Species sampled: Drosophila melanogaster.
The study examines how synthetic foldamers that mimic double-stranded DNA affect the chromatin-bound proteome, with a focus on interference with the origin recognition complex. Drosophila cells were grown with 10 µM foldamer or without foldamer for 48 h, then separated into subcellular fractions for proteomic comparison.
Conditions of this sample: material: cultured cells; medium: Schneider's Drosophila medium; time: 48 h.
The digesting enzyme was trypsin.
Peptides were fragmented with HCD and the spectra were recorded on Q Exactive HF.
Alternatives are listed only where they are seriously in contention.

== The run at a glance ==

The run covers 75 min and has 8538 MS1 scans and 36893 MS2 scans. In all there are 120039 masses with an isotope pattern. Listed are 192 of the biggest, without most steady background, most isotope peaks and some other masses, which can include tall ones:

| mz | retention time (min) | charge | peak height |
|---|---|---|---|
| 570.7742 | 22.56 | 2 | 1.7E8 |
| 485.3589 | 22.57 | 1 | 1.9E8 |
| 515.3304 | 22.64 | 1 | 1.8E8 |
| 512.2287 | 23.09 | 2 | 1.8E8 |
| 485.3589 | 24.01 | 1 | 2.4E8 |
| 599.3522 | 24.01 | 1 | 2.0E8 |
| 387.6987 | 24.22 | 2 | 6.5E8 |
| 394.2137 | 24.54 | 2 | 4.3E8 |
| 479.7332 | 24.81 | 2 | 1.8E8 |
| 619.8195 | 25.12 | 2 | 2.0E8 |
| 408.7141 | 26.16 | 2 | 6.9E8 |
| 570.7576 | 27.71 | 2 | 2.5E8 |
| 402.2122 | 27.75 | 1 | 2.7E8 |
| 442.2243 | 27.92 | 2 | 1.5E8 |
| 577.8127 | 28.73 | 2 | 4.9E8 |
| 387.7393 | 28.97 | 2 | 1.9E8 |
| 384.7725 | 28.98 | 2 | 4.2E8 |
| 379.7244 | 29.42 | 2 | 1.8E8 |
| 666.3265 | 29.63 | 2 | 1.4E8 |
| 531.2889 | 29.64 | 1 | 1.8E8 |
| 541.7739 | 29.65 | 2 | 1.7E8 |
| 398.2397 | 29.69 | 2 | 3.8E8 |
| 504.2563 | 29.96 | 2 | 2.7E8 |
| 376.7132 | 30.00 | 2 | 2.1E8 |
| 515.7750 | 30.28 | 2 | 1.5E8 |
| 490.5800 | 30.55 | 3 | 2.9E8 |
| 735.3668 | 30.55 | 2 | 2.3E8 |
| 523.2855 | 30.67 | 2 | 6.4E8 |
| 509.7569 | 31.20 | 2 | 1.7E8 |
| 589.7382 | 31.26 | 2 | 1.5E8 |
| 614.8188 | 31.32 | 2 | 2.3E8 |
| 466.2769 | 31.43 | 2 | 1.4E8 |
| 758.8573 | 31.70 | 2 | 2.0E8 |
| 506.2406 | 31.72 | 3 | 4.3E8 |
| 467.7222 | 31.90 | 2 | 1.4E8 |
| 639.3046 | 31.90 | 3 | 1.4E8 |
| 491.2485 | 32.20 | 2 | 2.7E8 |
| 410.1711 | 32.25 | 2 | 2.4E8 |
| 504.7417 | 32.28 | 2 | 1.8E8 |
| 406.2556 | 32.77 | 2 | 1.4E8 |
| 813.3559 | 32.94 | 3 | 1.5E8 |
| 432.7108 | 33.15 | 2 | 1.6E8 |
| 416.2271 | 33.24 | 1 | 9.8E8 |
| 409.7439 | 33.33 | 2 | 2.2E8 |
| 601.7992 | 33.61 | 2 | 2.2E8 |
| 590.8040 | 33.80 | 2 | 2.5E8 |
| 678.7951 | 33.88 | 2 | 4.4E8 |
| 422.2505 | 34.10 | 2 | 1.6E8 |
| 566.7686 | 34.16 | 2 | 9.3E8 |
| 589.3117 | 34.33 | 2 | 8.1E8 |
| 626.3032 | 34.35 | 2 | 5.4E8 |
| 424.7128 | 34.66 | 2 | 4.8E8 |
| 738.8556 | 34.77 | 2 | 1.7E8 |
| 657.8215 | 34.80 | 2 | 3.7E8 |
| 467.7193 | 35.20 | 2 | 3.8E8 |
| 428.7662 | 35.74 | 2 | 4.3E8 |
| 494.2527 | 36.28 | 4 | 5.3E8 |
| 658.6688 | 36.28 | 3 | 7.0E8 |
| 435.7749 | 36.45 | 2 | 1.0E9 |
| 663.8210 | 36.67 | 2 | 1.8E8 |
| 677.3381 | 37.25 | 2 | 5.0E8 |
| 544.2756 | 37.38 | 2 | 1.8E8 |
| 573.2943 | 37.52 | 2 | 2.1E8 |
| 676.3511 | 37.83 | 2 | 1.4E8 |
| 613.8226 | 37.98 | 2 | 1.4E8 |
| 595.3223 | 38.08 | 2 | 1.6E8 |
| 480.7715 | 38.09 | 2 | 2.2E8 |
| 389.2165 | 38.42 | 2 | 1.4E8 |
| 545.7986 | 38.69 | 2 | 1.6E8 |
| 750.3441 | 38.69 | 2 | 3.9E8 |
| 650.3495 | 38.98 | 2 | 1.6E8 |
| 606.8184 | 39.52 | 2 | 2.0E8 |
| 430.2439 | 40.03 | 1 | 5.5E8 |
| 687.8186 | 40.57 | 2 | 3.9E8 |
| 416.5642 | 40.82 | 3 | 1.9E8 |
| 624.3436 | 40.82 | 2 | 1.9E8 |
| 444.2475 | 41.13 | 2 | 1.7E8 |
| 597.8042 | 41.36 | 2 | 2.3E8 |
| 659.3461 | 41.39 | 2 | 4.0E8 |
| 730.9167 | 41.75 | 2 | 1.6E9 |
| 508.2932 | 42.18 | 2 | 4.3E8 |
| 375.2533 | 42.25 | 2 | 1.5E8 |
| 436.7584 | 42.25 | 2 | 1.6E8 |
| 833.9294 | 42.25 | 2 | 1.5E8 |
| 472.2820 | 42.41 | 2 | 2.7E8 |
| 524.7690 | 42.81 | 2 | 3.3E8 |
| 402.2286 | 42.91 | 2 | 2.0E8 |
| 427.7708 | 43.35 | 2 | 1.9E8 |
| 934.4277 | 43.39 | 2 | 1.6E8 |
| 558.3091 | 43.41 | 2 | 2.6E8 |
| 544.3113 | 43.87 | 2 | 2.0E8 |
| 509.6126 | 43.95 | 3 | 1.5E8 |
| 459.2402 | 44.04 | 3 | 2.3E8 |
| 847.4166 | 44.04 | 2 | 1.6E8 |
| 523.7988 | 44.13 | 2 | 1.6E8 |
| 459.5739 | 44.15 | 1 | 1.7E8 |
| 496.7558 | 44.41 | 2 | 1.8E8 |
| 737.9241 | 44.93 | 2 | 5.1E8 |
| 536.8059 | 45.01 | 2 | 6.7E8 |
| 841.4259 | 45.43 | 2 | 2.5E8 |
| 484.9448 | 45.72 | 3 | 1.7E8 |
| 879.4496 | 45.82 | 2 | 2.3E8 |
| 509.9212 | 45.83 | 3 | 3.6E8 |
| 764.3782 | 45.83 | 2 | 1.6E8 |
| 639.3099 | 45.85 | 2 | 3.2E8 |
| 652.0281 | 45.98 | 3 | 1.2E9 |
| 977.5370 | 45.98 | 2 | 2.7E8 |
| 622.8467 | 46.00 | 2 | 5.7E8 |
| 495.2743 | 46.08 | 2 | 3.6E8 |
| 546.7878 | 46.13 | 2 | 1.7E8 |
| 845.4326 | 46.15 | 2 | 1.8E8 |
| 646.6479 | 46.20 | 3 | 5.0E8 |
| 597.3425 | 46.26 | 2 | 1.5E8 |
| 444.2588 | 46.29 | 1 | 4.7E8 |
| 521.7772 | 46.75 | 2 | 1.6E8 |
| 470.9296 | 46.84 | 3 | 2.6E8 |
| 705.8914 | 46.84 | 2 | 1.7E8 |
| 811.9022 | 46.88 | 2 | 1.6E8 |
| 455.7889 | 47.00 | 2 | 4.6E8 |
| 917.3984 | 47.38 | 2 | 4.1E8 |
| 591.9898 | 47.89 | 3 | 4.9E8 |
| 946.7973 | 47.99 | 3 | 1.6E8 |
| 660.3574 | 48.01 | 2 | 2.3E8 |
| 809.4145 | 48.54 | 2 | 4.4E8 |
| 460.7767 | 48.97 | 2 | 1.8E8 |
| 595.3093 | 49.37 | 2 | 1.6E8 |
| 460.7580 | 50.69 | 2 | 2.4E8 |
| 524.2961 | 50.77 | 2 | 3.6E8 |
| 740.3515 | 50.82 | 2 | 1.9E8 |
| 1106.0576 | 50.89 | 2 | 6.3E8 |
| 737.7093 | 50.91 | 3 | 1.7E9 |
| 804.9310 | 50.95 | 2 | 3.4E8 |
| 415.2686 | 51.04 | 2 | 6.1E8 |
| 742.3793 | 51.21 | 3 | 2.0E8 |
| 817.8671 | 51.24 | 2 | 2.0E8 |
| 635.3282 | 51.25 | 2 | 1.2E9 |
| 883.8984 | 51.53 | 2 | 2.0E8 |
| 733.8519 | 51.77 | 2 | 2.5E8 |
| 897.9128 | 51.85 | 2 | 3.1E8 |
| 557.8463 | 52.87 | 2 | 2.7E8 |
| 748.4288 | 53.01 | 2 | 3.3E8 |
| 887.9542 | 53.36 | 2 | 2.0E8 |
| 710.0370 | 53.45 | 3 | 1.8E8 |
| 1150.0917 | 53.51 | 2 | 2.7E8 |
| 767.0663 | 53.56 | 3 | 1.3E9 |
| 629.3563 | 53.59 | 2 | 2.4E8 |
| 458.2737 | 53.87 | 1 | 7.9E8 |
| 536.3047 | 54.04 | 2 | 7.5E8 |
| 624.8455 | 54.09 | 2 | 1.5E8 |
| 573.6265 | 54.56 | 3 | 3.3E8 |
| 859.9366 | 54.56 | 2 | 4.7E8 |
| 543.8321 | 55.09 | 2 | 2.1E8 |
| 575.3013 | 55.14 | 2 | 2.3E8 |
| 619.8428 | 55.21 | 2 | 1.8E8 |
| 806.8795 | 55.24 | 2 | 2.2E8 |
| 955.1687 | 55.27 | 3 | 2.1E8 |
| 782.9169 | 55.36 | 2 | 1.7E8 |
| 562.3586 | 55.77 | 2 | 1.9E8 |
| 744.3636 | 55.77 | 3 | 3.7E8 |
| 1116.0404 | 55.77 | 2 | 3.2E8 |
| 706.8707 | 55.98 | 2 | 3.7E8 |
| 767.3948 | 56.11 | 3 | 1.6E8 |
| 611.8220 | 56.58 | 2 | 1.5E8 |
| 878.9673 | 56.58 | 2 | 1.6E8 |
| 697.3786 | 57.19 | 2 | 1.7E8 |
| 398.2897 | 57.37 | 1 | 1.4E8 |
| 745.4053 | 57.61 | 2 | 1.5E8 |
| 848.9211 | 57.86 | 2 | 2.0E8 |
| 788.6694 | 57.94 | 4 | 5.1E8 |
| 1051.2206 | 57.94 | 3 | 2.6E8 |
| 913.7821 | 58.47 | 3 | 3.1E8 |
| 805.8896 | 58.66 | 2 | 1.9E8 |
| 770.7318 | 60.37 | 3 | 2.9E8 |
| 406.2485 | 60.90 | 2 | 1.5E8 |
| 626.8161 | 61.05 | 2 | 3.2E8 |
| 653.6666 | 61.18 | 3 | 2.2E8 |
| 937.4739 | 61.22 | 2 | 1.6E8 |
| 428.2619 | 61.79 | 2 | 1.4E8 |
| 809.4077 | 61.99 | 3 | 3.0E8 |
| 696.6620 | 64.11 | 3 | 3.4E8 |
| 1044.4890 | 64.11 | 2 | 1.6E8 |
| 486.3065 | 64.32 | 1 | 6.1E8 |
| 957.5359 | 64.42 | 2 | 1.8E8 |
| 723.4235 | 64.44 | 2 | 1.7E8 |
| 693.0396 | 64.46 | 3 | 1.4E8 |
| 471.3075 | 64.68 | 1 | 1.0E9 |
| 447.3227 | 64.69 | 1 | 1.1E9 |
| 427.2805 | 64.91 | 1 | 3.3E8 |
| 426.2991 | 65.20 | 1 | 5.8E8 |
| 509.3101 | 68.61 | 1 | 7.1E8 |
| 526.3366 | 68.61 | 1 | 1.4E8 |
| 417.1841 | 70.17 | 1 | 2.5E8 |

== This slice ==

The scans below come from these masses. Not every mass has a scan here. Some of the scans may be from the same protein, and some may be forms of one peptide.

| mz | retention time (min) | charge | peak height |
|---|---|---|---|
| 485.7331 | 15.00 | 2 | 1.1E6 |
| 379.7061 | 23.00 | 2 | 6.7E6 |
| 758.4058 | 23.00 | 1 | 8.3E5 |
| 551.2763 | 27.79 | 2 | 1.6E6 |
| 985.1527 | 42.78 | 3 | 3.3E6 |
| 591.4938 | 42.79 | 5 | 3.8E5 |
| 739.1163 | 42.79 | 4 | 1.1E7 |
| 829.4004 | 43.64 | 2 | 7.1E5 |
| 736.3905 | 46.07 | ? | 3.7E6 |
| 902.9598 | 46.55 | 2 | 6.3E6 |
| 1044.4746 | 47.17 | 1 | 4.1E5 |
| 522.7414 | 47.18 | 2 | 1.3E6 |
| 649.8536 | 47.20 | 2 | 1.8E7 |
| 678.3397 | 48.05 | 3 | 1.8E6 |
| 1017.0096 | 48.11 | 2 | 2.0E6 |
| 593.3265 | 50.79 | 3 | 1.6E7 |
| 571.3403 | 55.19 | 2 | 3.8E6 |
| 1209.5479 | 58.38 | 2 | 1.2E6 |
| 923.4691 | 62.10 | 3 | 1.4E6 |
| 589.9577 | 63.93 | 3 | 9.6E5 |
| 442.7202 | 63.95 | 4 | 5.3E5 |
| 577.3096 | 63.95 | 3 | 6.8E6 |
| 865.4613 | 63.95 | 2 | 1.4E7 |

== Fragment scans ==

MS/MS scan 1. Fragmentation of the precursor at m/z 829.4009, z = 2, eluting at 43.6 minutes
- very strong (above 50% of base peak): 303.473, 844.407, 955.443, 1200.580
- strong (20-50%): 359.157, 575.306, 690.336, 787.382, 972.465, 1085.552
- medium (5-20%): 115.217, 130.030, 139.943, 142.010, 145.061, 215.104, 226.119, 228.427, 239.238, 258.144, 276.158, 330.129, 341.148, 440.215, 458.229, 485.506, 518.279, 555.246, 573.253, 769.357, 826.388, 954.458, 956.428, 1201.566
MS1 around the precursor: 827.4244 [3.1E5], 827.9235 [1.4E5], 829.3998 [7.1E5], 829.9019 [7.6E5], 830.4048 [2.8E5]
Call: GSVDVDIQGPN[Deamidated]GEIEK
Assignment confidence: 98%
From: Filamin-A (cher, Q9VEN1)
Peak identities: 145.061 b2 | 215.104 int. VD | 226.119 b3-H2O | 258.144 y2-H2O | 276.158 y2 | 330.129 int. DVD | 341.148 b4-H2O | 359.157 b4 | 440.215 b5-H2O | 458.229 b5 | 518.279 y4 | 555.246 b6-H2O | 573.253 b6 | 575.306 y5 | 690.336 y6 | 787.382 y7 | 826.388 y8-H2O | 844.407 y8 | 954.458 y9-H2O | 955.443 y9-NH3 | 972.465 y9 | 1085.552 y10 | 1200.580 y11

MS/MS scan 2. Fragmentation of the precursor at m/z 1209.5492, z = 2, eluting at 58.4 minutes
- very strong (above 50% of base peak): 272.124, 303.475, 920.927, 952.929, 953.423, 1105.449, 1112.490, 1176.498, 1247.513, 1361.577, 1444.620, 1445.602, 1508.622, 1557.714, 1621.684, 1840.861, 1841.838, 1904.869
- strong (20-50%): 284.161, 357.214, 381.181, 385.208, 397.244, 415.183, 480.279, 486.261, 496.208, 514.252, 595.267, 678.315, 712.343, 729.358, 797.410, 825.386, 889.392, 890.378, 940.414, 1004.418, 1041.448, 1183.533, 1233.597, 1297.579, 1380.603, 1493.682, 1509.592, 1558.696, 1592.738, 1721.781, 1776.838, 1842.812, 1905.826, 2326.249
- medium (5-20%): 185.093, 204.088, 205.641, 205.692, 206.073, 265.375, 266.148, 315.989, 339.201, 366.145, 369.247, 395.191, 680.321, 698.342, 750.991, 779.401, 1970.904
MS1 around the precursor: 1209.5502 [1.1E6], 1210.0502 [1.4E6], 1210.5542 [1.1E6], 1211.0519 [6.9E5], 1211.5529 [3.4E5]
Call: VDGLEPSVIM[Oxidation]NAATDFMVDM[Dioxidation]SK
Assignment confidence: 45%
Alternative assignments: VDGLEPSVIM[Oxidation]NAATDFM[Dioxidation]VDMSK - 40%
These differ only in where the modification sits.
From: Filamin-A (cher, Q9VEN1)
Peak identities for the leading candidate: 272.124 b3 | 284.161 int. PSV | 357.214 a4 | 385.208 b4 | 397.244 int. PSVI | 415.183 int. DGLE | 486.261 a5 | 514.252 b5 | 680.321 b7-H2O | 698.342 b7 | 779.401 b8-H2O | 797.410 b8 | 889.392 y7 | 920.927 y17-CH4SO(2+) | 952.929 y17(2+) | 953.423 y17(2+) 13C | 1004.418 y8 | 1105.449 y9 | 1176.498 y10 | 1247.513 y11 | 1361.577 y12 | 1444.620 y13-CH4SO | 1508.622 y13 | 1621.684 y14 | 1840.861 y17-CH4SO | 1904.869 y17

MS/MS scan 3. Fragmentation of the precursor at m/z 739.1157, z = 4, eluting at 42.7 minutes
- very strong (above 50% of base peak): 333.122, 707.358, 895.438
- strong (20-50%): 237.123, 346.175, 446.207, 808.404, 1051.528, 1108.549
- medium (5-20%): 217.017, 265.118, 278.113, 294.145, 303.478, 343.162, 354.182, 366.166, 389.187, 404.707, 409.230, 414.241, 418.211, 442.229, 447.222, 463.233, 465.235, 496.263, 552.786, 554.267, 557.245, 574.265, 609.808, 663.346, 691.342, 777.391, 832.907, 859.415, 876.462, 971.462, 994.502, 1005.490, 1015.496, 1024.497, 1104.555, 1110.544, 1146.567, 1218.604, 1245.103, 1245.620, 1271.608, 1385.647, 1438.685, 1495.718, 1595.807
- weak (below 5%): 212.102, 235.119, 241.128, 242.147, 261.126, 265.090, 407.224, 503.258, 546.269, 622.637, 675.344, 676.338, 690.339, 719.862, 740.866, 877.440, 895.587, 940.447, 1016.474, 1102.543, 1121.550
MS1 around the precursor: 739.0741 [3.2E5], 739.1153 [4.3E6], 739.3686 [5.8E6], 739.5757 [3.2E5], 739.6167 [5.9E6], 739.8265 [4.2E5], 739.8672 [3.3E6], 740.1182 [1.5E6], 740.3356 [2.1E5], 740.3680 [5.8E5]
Call: VTYTPTSGVPHTVEVNYGGVSTPNSPHR
Assignment confidence: 99%
From: Filamin-A (cher, Q9VEN1)
Peak identities: 212.102 int. PN | 235.119 int. PH | 237.123 int. TY-CO | 265.118 int. TY | 278.113 int. NY | 343.162 int. EVN | 346.175 b3-H2O | 354.182 y6(2+) | 366.166 int. TYT | 404.707 y7(2+) | 409.230 y3 | 442.229 int. VEVN | 447.222 b4-H2O | 465.235 b4 | 496.263 y4 | 546.269 y11-NH3(2+) | 663.346 int. PHTVEV | 690.339 y6-NH3 | 707.358 y6 | 808.404 y7 | 832.907 b16-H2O(2+) | 895.438 y8 | 971.462 b19-H2O(2+) | 994.502 y9 | 1015.496 y19-H2O(2+) | 1024.497 y19(2+) | 1051.528 y10 | 1102.543 y21(2+) | 1108.549 y11 | 1245.103 y24(2+) | 1271.608 y12 | 1385.647 y13

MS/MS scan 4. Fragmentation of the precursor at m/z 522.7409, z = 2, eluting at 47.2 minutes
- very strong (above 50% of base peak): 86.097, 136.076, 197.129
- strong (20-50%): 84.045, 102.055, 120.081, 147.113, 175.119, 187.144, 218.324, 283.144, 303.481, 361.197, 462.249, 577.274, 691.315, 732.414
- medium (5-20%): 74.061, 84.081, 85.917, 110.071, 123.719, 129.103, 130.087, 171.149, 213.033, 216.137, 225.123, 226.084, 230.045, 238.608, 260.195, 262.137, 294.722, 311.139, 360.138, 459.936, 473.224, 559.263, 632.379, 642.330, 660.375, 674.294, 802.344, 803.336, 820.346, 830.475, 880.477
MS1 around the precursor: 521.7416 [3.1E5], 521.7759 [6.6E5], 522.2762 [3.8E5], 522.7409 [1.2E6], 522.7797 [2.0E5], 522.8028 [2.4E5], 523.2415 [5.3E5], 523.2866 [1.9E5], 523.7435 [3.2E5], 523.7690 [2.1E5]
Call: [Gln->pyro-Glu]-QLENDTWR
Assignment confidence: 99%
From: Filamin-A (cher, Q9VEN1)
Peak identities: 74.061 Imm-T | 84.045 a1 | 86.097 Imm-L/I | 102.055 Imm-E | 175.119 y1 | 197.129 a2 | 225.123 b2 | 361.197 y2 | 462.249 y3 | 559.263 y4-H2O | 577.274 y4 | 674.294 y5-NH3 | 691.315 y5 | 802.344 y6-H2O | 803.336 y6-NH3 | 820.346 y6

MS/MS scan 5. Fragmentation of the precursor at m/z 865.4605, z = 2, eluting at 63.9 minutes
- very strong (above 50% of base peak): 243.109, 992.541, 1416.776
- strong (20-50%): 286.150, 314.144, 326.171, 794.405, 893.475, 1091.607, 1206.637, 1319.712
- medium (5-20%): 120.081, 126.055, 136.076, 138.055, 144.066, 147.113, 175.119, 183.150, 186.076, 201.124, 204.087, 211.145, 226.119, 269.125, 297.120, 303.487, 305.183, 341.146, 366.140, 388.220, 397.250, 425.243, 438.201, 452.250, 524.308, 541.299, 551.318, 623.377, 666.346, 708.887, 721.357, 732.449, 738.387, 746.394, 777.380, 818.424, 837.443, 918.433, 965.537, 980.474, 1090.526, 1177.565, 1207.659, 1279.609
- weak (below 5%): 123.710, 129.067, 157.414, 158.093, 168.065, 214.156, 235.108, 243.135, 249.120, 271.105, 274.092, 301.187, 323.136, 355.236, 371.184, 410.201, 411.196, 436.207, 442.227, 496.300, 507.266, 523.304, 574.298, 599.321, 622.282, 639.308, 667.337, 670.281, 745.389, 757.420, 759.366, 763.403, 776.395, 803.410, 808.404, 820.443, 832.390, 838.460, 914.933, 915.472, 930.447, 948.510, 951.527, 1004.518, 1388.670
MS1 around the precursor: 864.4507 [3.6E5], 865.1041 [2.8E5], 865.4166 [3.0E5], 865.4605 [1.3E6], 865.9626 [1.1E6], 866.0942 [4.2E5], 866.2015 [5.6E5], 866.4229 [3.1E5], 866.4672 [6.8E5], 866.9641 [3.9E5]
Call: AGNAPLDVVVQDVFGTK
Assignment confidence: 99%
From: Filamin-A (cher, Q9VEN1)
Peak identities: 120.081 Imm-F | 129.067 b2 | 147.113 y1 | 183.150 int. PL-CO | 211.145 int. PL | 243.109 b3 | 286.150 a4 | 297.120 b4-NH3 | 305.183 y3 | 314.144 b4 | 326.171 int. PLD | 411.196 b5 | 425.243 int. PLDV | 442.227 int. VVQD | 452.250 y4 | 524.308 int. PLDVV | 551.318 y5 | 622.282 b7-NH3 | 623.377 int. PLDVVV | 639.308 b7 | 666.346 y6 | 708.887 y13(2+) | 721.357 b8-NH3 | 738.387 b8 | 776.395 y7-H2O | 777.380 y7-NH3 | 794.405 y7 | 837.443 b9 | 893.475 y8 | 992.541 y9 | 1091.607 y10 | 1206.637 y11 | 1319.712 y12 | 1416.776 y13

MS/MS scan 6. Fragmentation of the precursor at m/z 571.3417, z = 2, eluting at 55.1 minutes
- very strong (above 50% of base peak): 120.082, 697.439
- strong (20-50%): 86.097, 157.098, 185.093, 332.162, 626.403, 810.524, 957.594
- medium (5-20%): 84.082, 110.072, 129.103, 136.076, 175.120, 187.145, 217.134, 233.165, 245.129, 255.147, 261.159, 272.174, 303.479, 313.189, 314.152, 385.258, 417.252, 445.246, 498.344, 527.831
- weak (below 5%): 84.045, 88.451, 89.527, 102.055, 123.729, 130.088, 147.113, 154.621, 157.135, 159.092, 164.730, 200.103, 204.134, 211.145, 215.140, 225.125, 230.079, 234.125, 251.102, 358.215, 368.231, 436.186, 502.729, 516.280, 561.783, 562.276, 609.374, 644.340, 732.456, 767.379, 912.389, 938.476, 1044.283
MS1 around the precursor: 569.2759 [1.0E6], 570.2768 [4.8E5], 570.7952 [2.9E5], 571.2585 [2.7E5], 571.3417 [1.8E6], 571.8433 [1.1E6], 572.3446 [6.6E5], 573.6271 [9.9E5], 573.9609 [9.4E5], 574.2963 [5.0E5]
Call: SPFIAQILPR
Assignment confidence: 99%
From: Filamin-A (cher, Q9VEN1)
Peak identities: 84.045 Imm-Q-NH3 | 86.097 Imm-L/I | 120.082 Imm-F | 157.098 a2 | 175.120 y1 | 185.093 b2 | 200.103 int. AQ | 211.145 int. LP | 217.134 int. PF-CO | 233.165 int. FI-CO | 245.129 int. PF | 255.147 y2-NH3 | 261.159 int. FI | 272.174 y2 | 313.189 int. IAQ | 314.152 b3-H2O | 332.162 b3 | 358.215 int. PFI | 368.231 y3-NH3 | 385.258 y3 | 417.252 a4 | 445.246 b4 | 498.344 y4 | 516.280 b5 | 527.831 y9(2+) | 609.374 y5-NH3 | 626.403 y5 | 644.340 b6 | 697.439 y6 | 810.524 y7 | 957.594 y8

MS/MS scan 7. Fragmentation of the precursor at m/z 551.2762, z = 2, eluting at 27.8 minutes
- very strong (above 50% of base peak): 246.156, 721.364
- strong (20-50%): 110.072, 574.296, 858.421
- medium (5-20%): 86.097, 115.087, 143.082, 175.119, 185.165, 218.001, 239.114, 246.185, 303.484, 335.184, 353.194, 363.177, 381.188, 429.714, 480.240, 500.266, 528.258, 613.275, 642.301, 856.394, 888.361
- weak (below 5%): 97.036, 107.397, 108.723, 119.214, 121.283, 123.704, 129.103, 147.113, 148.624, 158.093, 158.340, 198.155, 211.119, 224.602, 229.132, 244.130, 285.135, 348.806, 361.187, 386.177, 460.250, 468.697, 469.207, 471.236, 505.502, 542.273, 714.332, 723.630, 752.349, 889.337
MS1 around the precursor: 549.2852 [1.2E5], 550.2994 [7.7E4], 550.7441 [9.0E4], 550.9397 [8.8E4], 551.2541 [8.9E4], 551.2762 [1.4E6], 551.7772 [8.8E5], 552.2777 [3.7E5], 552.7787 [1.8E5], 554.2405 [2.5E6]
Call: AATHFNVDAR
Assignment confidence: 99%
From: Filamin-A (cher, Q9VEN1)
Peak identities: 110.072 Imm-H | 115.087 a2 | 143.082 b2 | 158.093 y1-NH3 | 175.119 y1 | 211.119 int. TH-CO | 229.132 y2-NH3 | 239.114 int. TH | 244.130 b3 | 246.156 y2 | 285.135 int. HF | 353.194 a4 | 361.187 y3 | 363.177 b4-H2O | 381.188 b4 | 429.714 y7(2+) | 460.250 y4 | 471.236 y8-H2O(2+) | 480.240 y8(2+) | 500.266 a5 | 528.258 b5 | 542.273 parent-H2O(2+) | 574.296 y5 | 642.301 b6 | 721.364 y6 | 856.394 b8 | 858.421 y7

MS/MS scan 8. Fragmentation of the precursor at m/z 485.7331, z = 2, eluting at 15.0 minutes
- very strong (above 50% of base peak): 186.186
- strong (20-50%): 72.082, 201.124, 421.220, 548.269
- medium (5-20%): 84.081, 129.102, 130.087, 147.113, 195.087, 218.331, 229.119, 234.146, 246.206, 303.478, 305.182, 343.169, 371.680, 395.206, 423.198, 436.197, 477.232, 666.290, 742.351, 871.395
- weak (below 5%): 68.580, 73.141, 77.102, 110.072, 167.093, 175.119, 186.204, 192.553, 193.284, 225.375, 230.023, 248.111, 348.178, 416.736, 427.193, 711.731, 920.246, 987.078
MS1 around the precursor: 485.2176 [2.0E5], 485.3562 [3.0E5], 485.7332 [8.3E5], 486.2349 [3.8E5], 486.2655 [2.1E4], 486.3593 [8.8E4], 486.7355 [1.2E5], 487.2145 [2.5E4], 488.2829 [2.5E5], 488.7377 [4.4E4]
Call: VEGHAGDASK
Assignment confidence: 99%
From: Filamin-A (cher, Q9VEN1)
Peak identities: 72.082 Imm-V | 84.081 Imm-K-NH3 | 110.072 Imm-H | 129.102 y1-H2O | 130.087 y1-NH3 | 147.113 y1 | 167.093 int. GH-CO | 195.087 int. GH | 201.124 a2 | 229.119 b2 | 234.146 y2 | 305.182 y3 | 343.169 y7(2+) | 371.680 y8(2+) | 395.206 a4 | 423.198 b4 | 427.193 y9-H2O(2+) | 436.197 y9(2+) | 477.232 y5 | 548.269 y6 | 666.290 b7 | 742.351 y8 | 871.395 y9

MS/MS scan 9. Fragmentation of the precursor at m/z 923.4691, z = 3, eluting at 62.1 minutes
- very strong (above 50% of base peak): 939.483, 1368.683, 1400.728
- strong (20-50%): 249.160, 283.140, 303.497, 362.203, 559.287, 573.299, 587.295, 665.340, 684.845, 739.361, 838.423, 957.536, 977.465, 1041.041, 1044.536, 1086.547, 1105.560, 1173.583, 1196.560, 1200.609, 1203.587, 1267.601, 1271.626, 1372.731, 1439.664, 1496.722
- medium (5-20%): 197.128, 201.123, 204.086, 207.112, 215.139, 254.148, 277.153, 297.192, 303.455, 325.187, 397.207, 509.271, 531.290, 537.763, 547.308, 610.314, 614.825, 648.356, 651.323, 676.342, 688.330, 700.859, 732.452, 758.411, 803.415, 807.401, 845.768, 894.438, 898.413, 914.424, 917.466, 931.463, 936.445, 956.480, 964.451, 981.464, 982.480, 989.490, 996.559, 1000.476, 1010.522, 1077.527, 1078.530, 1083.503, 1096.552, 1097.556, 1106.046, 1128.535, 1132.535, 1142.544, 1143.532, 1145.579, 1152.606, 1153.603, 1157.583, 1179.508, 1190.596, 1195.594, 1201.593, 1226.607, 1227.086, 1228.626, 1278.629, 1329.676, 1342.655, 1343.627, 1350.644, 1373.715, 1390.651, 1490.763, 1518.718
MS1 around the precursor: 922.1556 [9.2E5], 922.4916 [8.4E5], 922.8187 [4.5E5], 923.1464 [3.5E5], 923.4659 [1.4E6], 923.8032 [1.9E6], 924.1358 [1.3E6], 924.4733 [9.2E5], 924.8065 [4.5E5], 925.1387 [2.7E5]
Call: not identified

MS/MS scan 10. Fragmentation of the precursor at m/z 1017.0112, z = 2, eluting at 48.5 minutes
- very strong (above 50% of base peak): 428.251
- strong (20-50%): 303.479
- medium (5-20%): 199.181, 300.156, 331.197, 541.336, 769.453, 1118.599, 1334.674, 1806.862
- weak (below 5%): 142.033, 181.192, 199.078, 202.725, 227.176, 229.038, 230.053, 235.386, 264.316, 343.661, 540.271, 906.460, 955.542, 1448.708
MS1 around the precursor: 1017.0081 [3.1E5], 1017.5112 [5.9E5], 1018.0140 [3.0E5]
Call: IIDNEDNTYSVEVIPPSK
Assignment confidence: 90%
From: Filamin-A (cher, Q9VEN1)
Peak identities: 199.181 a2 | 227.176 b2 | 331.197 y3 | 428.251 y4 | 541.336 y5 | 769.453 y7 | 955.542 y9 | 1118.599 y10 | 1448.708 y13 | 1806.862 y16

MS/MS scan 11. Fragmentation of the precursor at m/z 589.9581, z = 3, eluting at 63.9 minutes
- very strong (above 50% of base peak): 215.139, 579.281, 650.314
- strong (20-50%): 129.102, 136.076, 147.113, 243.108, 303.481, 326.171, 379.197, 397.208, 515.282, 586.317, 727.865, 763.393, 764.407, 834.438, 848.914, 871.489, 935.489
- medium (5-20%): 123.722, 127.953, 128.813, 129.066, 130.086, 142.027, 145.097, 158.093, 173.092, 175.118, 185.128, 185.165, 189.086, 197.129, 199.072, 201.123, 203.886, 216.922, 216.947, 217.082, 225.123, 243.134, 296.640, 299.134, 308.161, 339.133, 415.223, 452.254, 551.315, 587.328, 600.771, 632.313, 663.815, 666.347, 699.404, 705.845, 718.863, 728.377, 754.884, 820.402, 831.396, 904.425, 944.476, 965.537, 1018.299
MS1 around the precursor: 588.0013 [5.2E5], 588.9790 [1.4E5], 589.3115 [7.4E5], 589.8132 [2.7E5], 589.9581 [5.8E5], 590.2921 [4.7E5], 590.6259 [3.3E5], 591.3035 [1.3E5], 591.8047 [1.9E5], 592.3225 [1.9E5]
Compared with scan 5, the neutral mass is about 37.95 Da heavier. The peaks in common include scan 5's b2, b3, y1, y4, y5 and y6. Shifted by that mass, divided by the ion's charge: that scan's y13(2+) to 727.865.
Call: AGNAPLDVVVQDVFGTK and a calcium ion in place of two protons (+37.947 Da), position not fixed by the fragments
Assignment confidence: 90%
From: Filamin-A (cher, Q9VEN1)
Peak identities: 129.066 b2 | 129.102 y1-H2O | 130.086 y1-NH3 | 147.113 y1 | 243.108 b3 | 452.254 y4 | 551.315 y5 | 666.347 y6 | 718.863 y13-H2O(2+) | 727.865 y13(2+) | 820.402 y15(2+) | 848.914 y16(2+)

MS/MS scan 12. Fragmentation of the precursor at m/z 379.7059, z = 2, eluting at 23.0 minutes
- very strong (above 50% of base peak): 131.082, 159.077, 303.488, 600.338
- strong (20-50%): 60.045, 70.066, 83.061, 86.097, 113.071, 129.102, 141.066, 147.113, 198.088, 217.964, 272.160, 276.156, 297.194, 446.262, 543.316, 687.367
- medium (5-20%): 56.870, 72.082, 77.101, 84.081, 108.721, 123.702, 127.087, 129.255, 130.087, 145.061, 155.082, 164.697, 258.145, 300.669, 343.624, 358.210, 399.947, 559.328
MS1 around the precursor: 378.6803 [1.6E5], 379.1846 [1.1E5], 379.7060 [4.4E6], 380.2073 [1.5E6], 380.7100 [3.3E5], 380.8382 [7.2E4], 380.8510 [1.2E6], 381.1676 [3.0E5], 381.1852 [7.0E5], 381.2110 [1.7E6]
Call: ASGPGLEK
Assignment confidence: 99%
From: Filamin-A (cher, Q9VEN1)
Peak identities: 60.045 Imm-S | 70.066 Imm-P | 84.081 Imm-K-NH3 | 86.097 Imm-L/I | 127.087 int. GP-CO | 129.102 y1-H2O | 130.087 y1-NH3 | 131.082 a2 | 141.066 b2-H2O | 145.061 int. SG | 147.113 y1 | 155.082 int. GP | 159.077 b2 | 198.088 b3-H2O | 258.145 y2-H2O | 272.160 y5(2+) | 276.156 y2 | 300.669 y6(2+) | 446.262 y4 | 543.316 y5 | 600.338 y6 | 687.367 y7

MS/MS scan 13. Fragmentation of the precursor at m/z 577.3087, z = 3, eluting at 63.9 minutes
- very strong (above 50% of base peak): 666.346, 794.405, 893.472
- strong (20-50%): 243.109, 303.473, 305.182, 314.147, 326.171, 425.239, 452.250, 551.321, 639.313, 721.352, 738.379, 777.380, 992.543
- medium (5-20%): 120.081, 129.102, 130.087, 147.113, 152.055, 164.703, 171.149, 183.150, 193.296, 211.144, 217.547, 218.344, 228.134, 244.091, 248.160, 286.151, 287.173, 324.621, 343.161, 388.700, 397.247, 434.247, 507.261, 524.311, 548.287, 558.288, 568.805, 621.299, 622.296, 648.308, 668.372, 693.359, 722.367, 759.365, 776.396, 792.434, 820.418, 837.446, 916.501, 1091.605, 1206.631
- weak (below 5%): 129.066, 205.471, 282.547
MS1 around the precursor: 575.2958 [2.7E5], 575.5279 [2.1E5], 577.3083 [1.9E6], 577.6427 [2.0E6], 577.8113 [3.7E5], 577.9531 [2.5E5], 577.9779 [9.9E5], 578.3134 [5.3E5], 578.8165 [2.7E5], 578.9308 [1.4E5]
The same neutral mass as scan 5, at another charge and at about the same time. Shared peaks include that scan's y4, y5, y6, y7, y8, y9, y10 and y11.
Call: AGNAPLDVVVQDVFGTK
Assignment confidence: 99%
From: Filamin-A (cher, Q9VEN1)
Peak identities: 120.081 Imm-F | 129.066 b2 | 129.102 y1-H2O | 130.087 y1-NH3 | 147.113 y1 | 183.150 int. PL-CO | 211.144 int. PL | 228.134 int. VQ | 243.109 b3 | 244.091 int. QD | 248.160 y2 | 286.151 a4 | 287.173 y3-H2O | 305.182 y3 | 314.147 b4 | 326.171 int. PLD | 343.161 int. VQD | 388.700 y7-H2O(2+) | 425.239 int. PLDV | 452.250 y4 | 507.261 b6-NH3 | 524.311 int. PLDVV | 551.321 y5 | 621.299 b7-H2O | 639.313 b7 | 666.346 y6 | 721.352 b8-NH3 | 738.379 b8 | 776.396 y7-H2O | 777.380 y7-NH3 | 794.405 y7 | 820.418 b9-NH3 | 837.446 b9 | 893.472 y8 | 992.543 y9 | 1091.605 y10 | 1206.631 y11

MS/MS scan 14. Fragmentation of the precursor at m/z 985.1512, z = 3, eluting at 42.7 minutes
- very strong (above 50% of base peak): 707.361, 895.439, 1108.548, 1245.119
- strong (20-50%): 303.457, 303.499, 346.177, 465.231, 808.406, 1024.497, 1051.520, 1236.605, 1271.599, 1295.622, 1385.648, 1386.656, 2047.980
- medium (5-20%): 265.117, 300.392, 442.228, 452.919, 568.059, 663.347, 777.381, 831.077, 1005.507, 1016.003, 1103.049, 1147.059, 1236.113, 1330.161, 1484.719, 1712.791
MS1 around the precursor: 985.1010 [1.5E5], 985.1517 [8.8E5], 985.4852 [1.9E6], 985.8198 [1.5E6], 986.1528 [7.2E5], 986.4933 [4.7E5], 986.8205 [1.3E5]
The same neutral mass as scan 3, at another charge and at about the same time. Recurring here: that scan's y7, y8, y10, y11, y12, y13, y19(2+) and y24(2+).
Call: VTYTPTSGVPHTVEVNYGGVSTPNSPHR
Assignment confidence: 90%
From: Filamin-A (cher, Q9VEN1)
Peak identities: 265.117 int. TY | 346.177 b3-H2O | 442.228 int. VEVN | 465.231 b4 | 663.347 b6 | 707.361 y6 | 808.406 y7 | 895.439 y8 | 1016.003 y19-NH3(2+) | 1024.497 y19(2+) | 1051.520 y10 | 1108.548 y11 | 1236.113 y24-H2O(2+) | 1236.605 y24-NH3(2+) | 1245.119 y24(2+) | 1271.599 y12 | 1295.622 y25(2+) | 1385.648 y13 | 1386.656 y13 13C | 1484.719 y14 | 2047.980 y19

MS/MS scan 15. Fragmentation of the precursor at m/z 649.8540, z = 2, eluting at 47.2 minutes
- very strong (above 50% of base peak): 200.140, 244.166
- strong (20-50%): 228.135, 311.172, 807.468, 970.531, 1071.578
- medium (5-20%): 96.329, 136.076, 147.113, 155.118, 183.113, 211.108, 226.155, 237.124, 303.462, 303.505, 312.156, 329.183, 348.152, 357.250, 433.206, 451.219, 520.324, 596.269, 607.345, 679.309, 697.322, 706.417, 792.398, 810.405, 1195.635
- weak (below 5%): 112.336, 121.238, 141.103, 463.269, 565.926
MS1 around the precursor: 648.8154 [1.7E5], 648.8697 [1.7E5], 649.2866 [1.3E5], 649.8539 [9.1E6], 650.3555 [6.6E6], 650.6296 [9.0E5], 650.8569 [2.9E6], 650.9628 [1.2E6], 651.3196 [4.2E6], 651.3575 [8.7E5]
Call: NLTYTVSYIPK
Assignment confidence: 99%
From: Filamin-A (cher, Q9VEN1)
Peak identities: 136.076 Imm-Y | 147.113 y1 | 200.140 a2 | 211.108 b2-NH3 | 226.155 y2-H2O | 228.135 b2 | 244.166 y2 | 311.172 b3-H2O | 312.156 b3-NH3 | 329.183 b3 | 357.250 y3 | 451.219 int. YTVS | 607.345 y5 | 706.417 y6 | 807.468 y7 | 970.531 y8 | 1071.578 y9

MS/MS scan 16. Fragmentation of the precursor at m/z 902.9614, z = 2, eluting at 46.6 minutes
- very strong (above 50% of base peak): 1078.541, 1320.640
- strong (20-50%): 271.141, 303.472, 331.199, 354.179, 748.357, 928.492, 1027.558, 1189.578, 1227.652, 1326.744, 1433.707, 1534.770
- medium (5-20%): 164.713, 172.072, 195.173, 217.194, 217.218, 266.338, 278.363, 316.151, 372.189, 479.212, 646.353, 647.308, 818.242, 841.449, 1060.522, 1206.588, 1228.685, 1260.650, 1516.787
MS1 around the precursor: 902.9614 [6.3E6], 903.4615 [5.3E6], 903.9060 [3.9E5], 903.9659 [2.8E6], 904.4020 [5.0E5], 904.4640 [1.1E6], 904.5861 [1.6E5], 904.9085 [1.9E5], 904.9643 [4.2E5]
Call: NGVTINQPTSFTVDPSK
Assignment confidence: 99%
From: Filamin-A (cher, Q9VEN1)
Peak identities: 172.072 b2 | 271.141 b3 | 331.199 y3 | 354.179 b4-H2O | 372.189 b4 | 646.353 y6 | 1060.522 y10-H2O | 1078.541 y10 | 1189.578 y11-NH3 | 1206.588 y11 | 1320.640 y12 | 1433.707 y13 | 1516.787 y14-H2O | 1534.770 y14
Probable co-eluting peptide: SDIYVSLVSSTHQVAAK, 2+, precursor 902.98. Ions: 316.151 b3 | 479.212 b4 | 841.449 y8 | 1027.558 y10 | 1326.744 y13

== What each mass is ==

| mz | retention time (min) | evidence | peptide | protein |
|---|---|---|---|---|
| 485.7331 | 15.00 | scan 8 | VEGHAGDASK | cher |
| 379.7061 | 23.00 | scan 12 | ASGPGLEK | cher |
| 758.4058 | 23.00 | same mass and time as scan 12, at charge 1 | ASGPGLEK | cher |
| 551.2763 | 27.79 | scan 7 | AATHFNVDAR | cher |
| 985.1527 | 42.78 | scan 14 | VTYTPTSGVPHTVEVNYGGVSTPNSPHR | cher |
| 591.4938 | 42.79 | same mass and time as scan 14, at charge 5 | VTYTPTSGVPHTVEVNYGGVSTPNSPHR | cher |
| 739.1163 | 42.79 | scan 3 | VTYTPTSGVPHTVEVNYGGVSTPNSPHR | cher |
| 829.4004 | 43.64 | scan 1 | GSVDVDIQGPN[Deamidated]GEIEK | cher |
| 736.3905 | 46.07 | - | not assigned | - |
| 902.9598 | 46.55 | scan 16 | NGVTINQPTSFTVDPSK | cher |
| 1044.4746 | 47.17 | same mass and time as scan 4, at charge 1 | [Gln->pyro-Glu]-QLENDTWR | cher |
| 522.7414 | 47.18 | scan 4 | [Gln->pyro-Glu]-QLENDTWR | cher |
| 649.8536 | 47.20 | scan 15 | NLTYTVSYIPK | cher |
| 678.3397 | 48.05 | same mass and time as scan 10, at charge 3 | IIDNEDNTYSVEVIPPSK | cher |
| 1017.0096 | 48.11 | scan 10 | IIDNEDNTYSVEVIPPSK | cher |
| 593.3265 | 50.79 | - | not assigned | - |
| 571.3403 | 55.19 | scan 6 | SPFIAQILPR | cher |
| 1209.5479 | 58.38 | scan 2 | VDGLEPSVIM[Oxidation]NAATDFMVDM[Dioxidation]SK (site uncertain) | cher |
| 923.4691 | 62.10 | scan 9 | not assigned | - |
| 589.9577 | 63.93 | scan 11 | AGNAPLDVVVQDVFGTK plus a calcium ion in place of two protons (+37.947 Da), site not determined | cher |
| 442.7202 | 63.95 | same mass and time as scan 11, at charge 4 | AGNAPLDVVVQDVFGTK, carrying a calcium ion in place of two protons (+37.947 Da) at an undetermined site | cher |
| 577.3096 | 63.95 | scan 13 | AGNAPLDVVVQDVFGTK | cher |
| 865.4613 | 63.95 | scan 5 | AGNAPLDVVVQDVFGTK | cher |

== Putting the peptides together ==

- Scans 1, 2, 3, 4, 5, 6, 7, 8, 10, 11, 12, 13, 14, 15 and 16: 12 peptides of Filamin-A (cher, Q9VEN1). These scans cover residues 287-302, 312-322, 347-356, 409-416, 629-638, 648-689, 704-731, 758-767, 791-808 and 841-862 of its 2210 residues.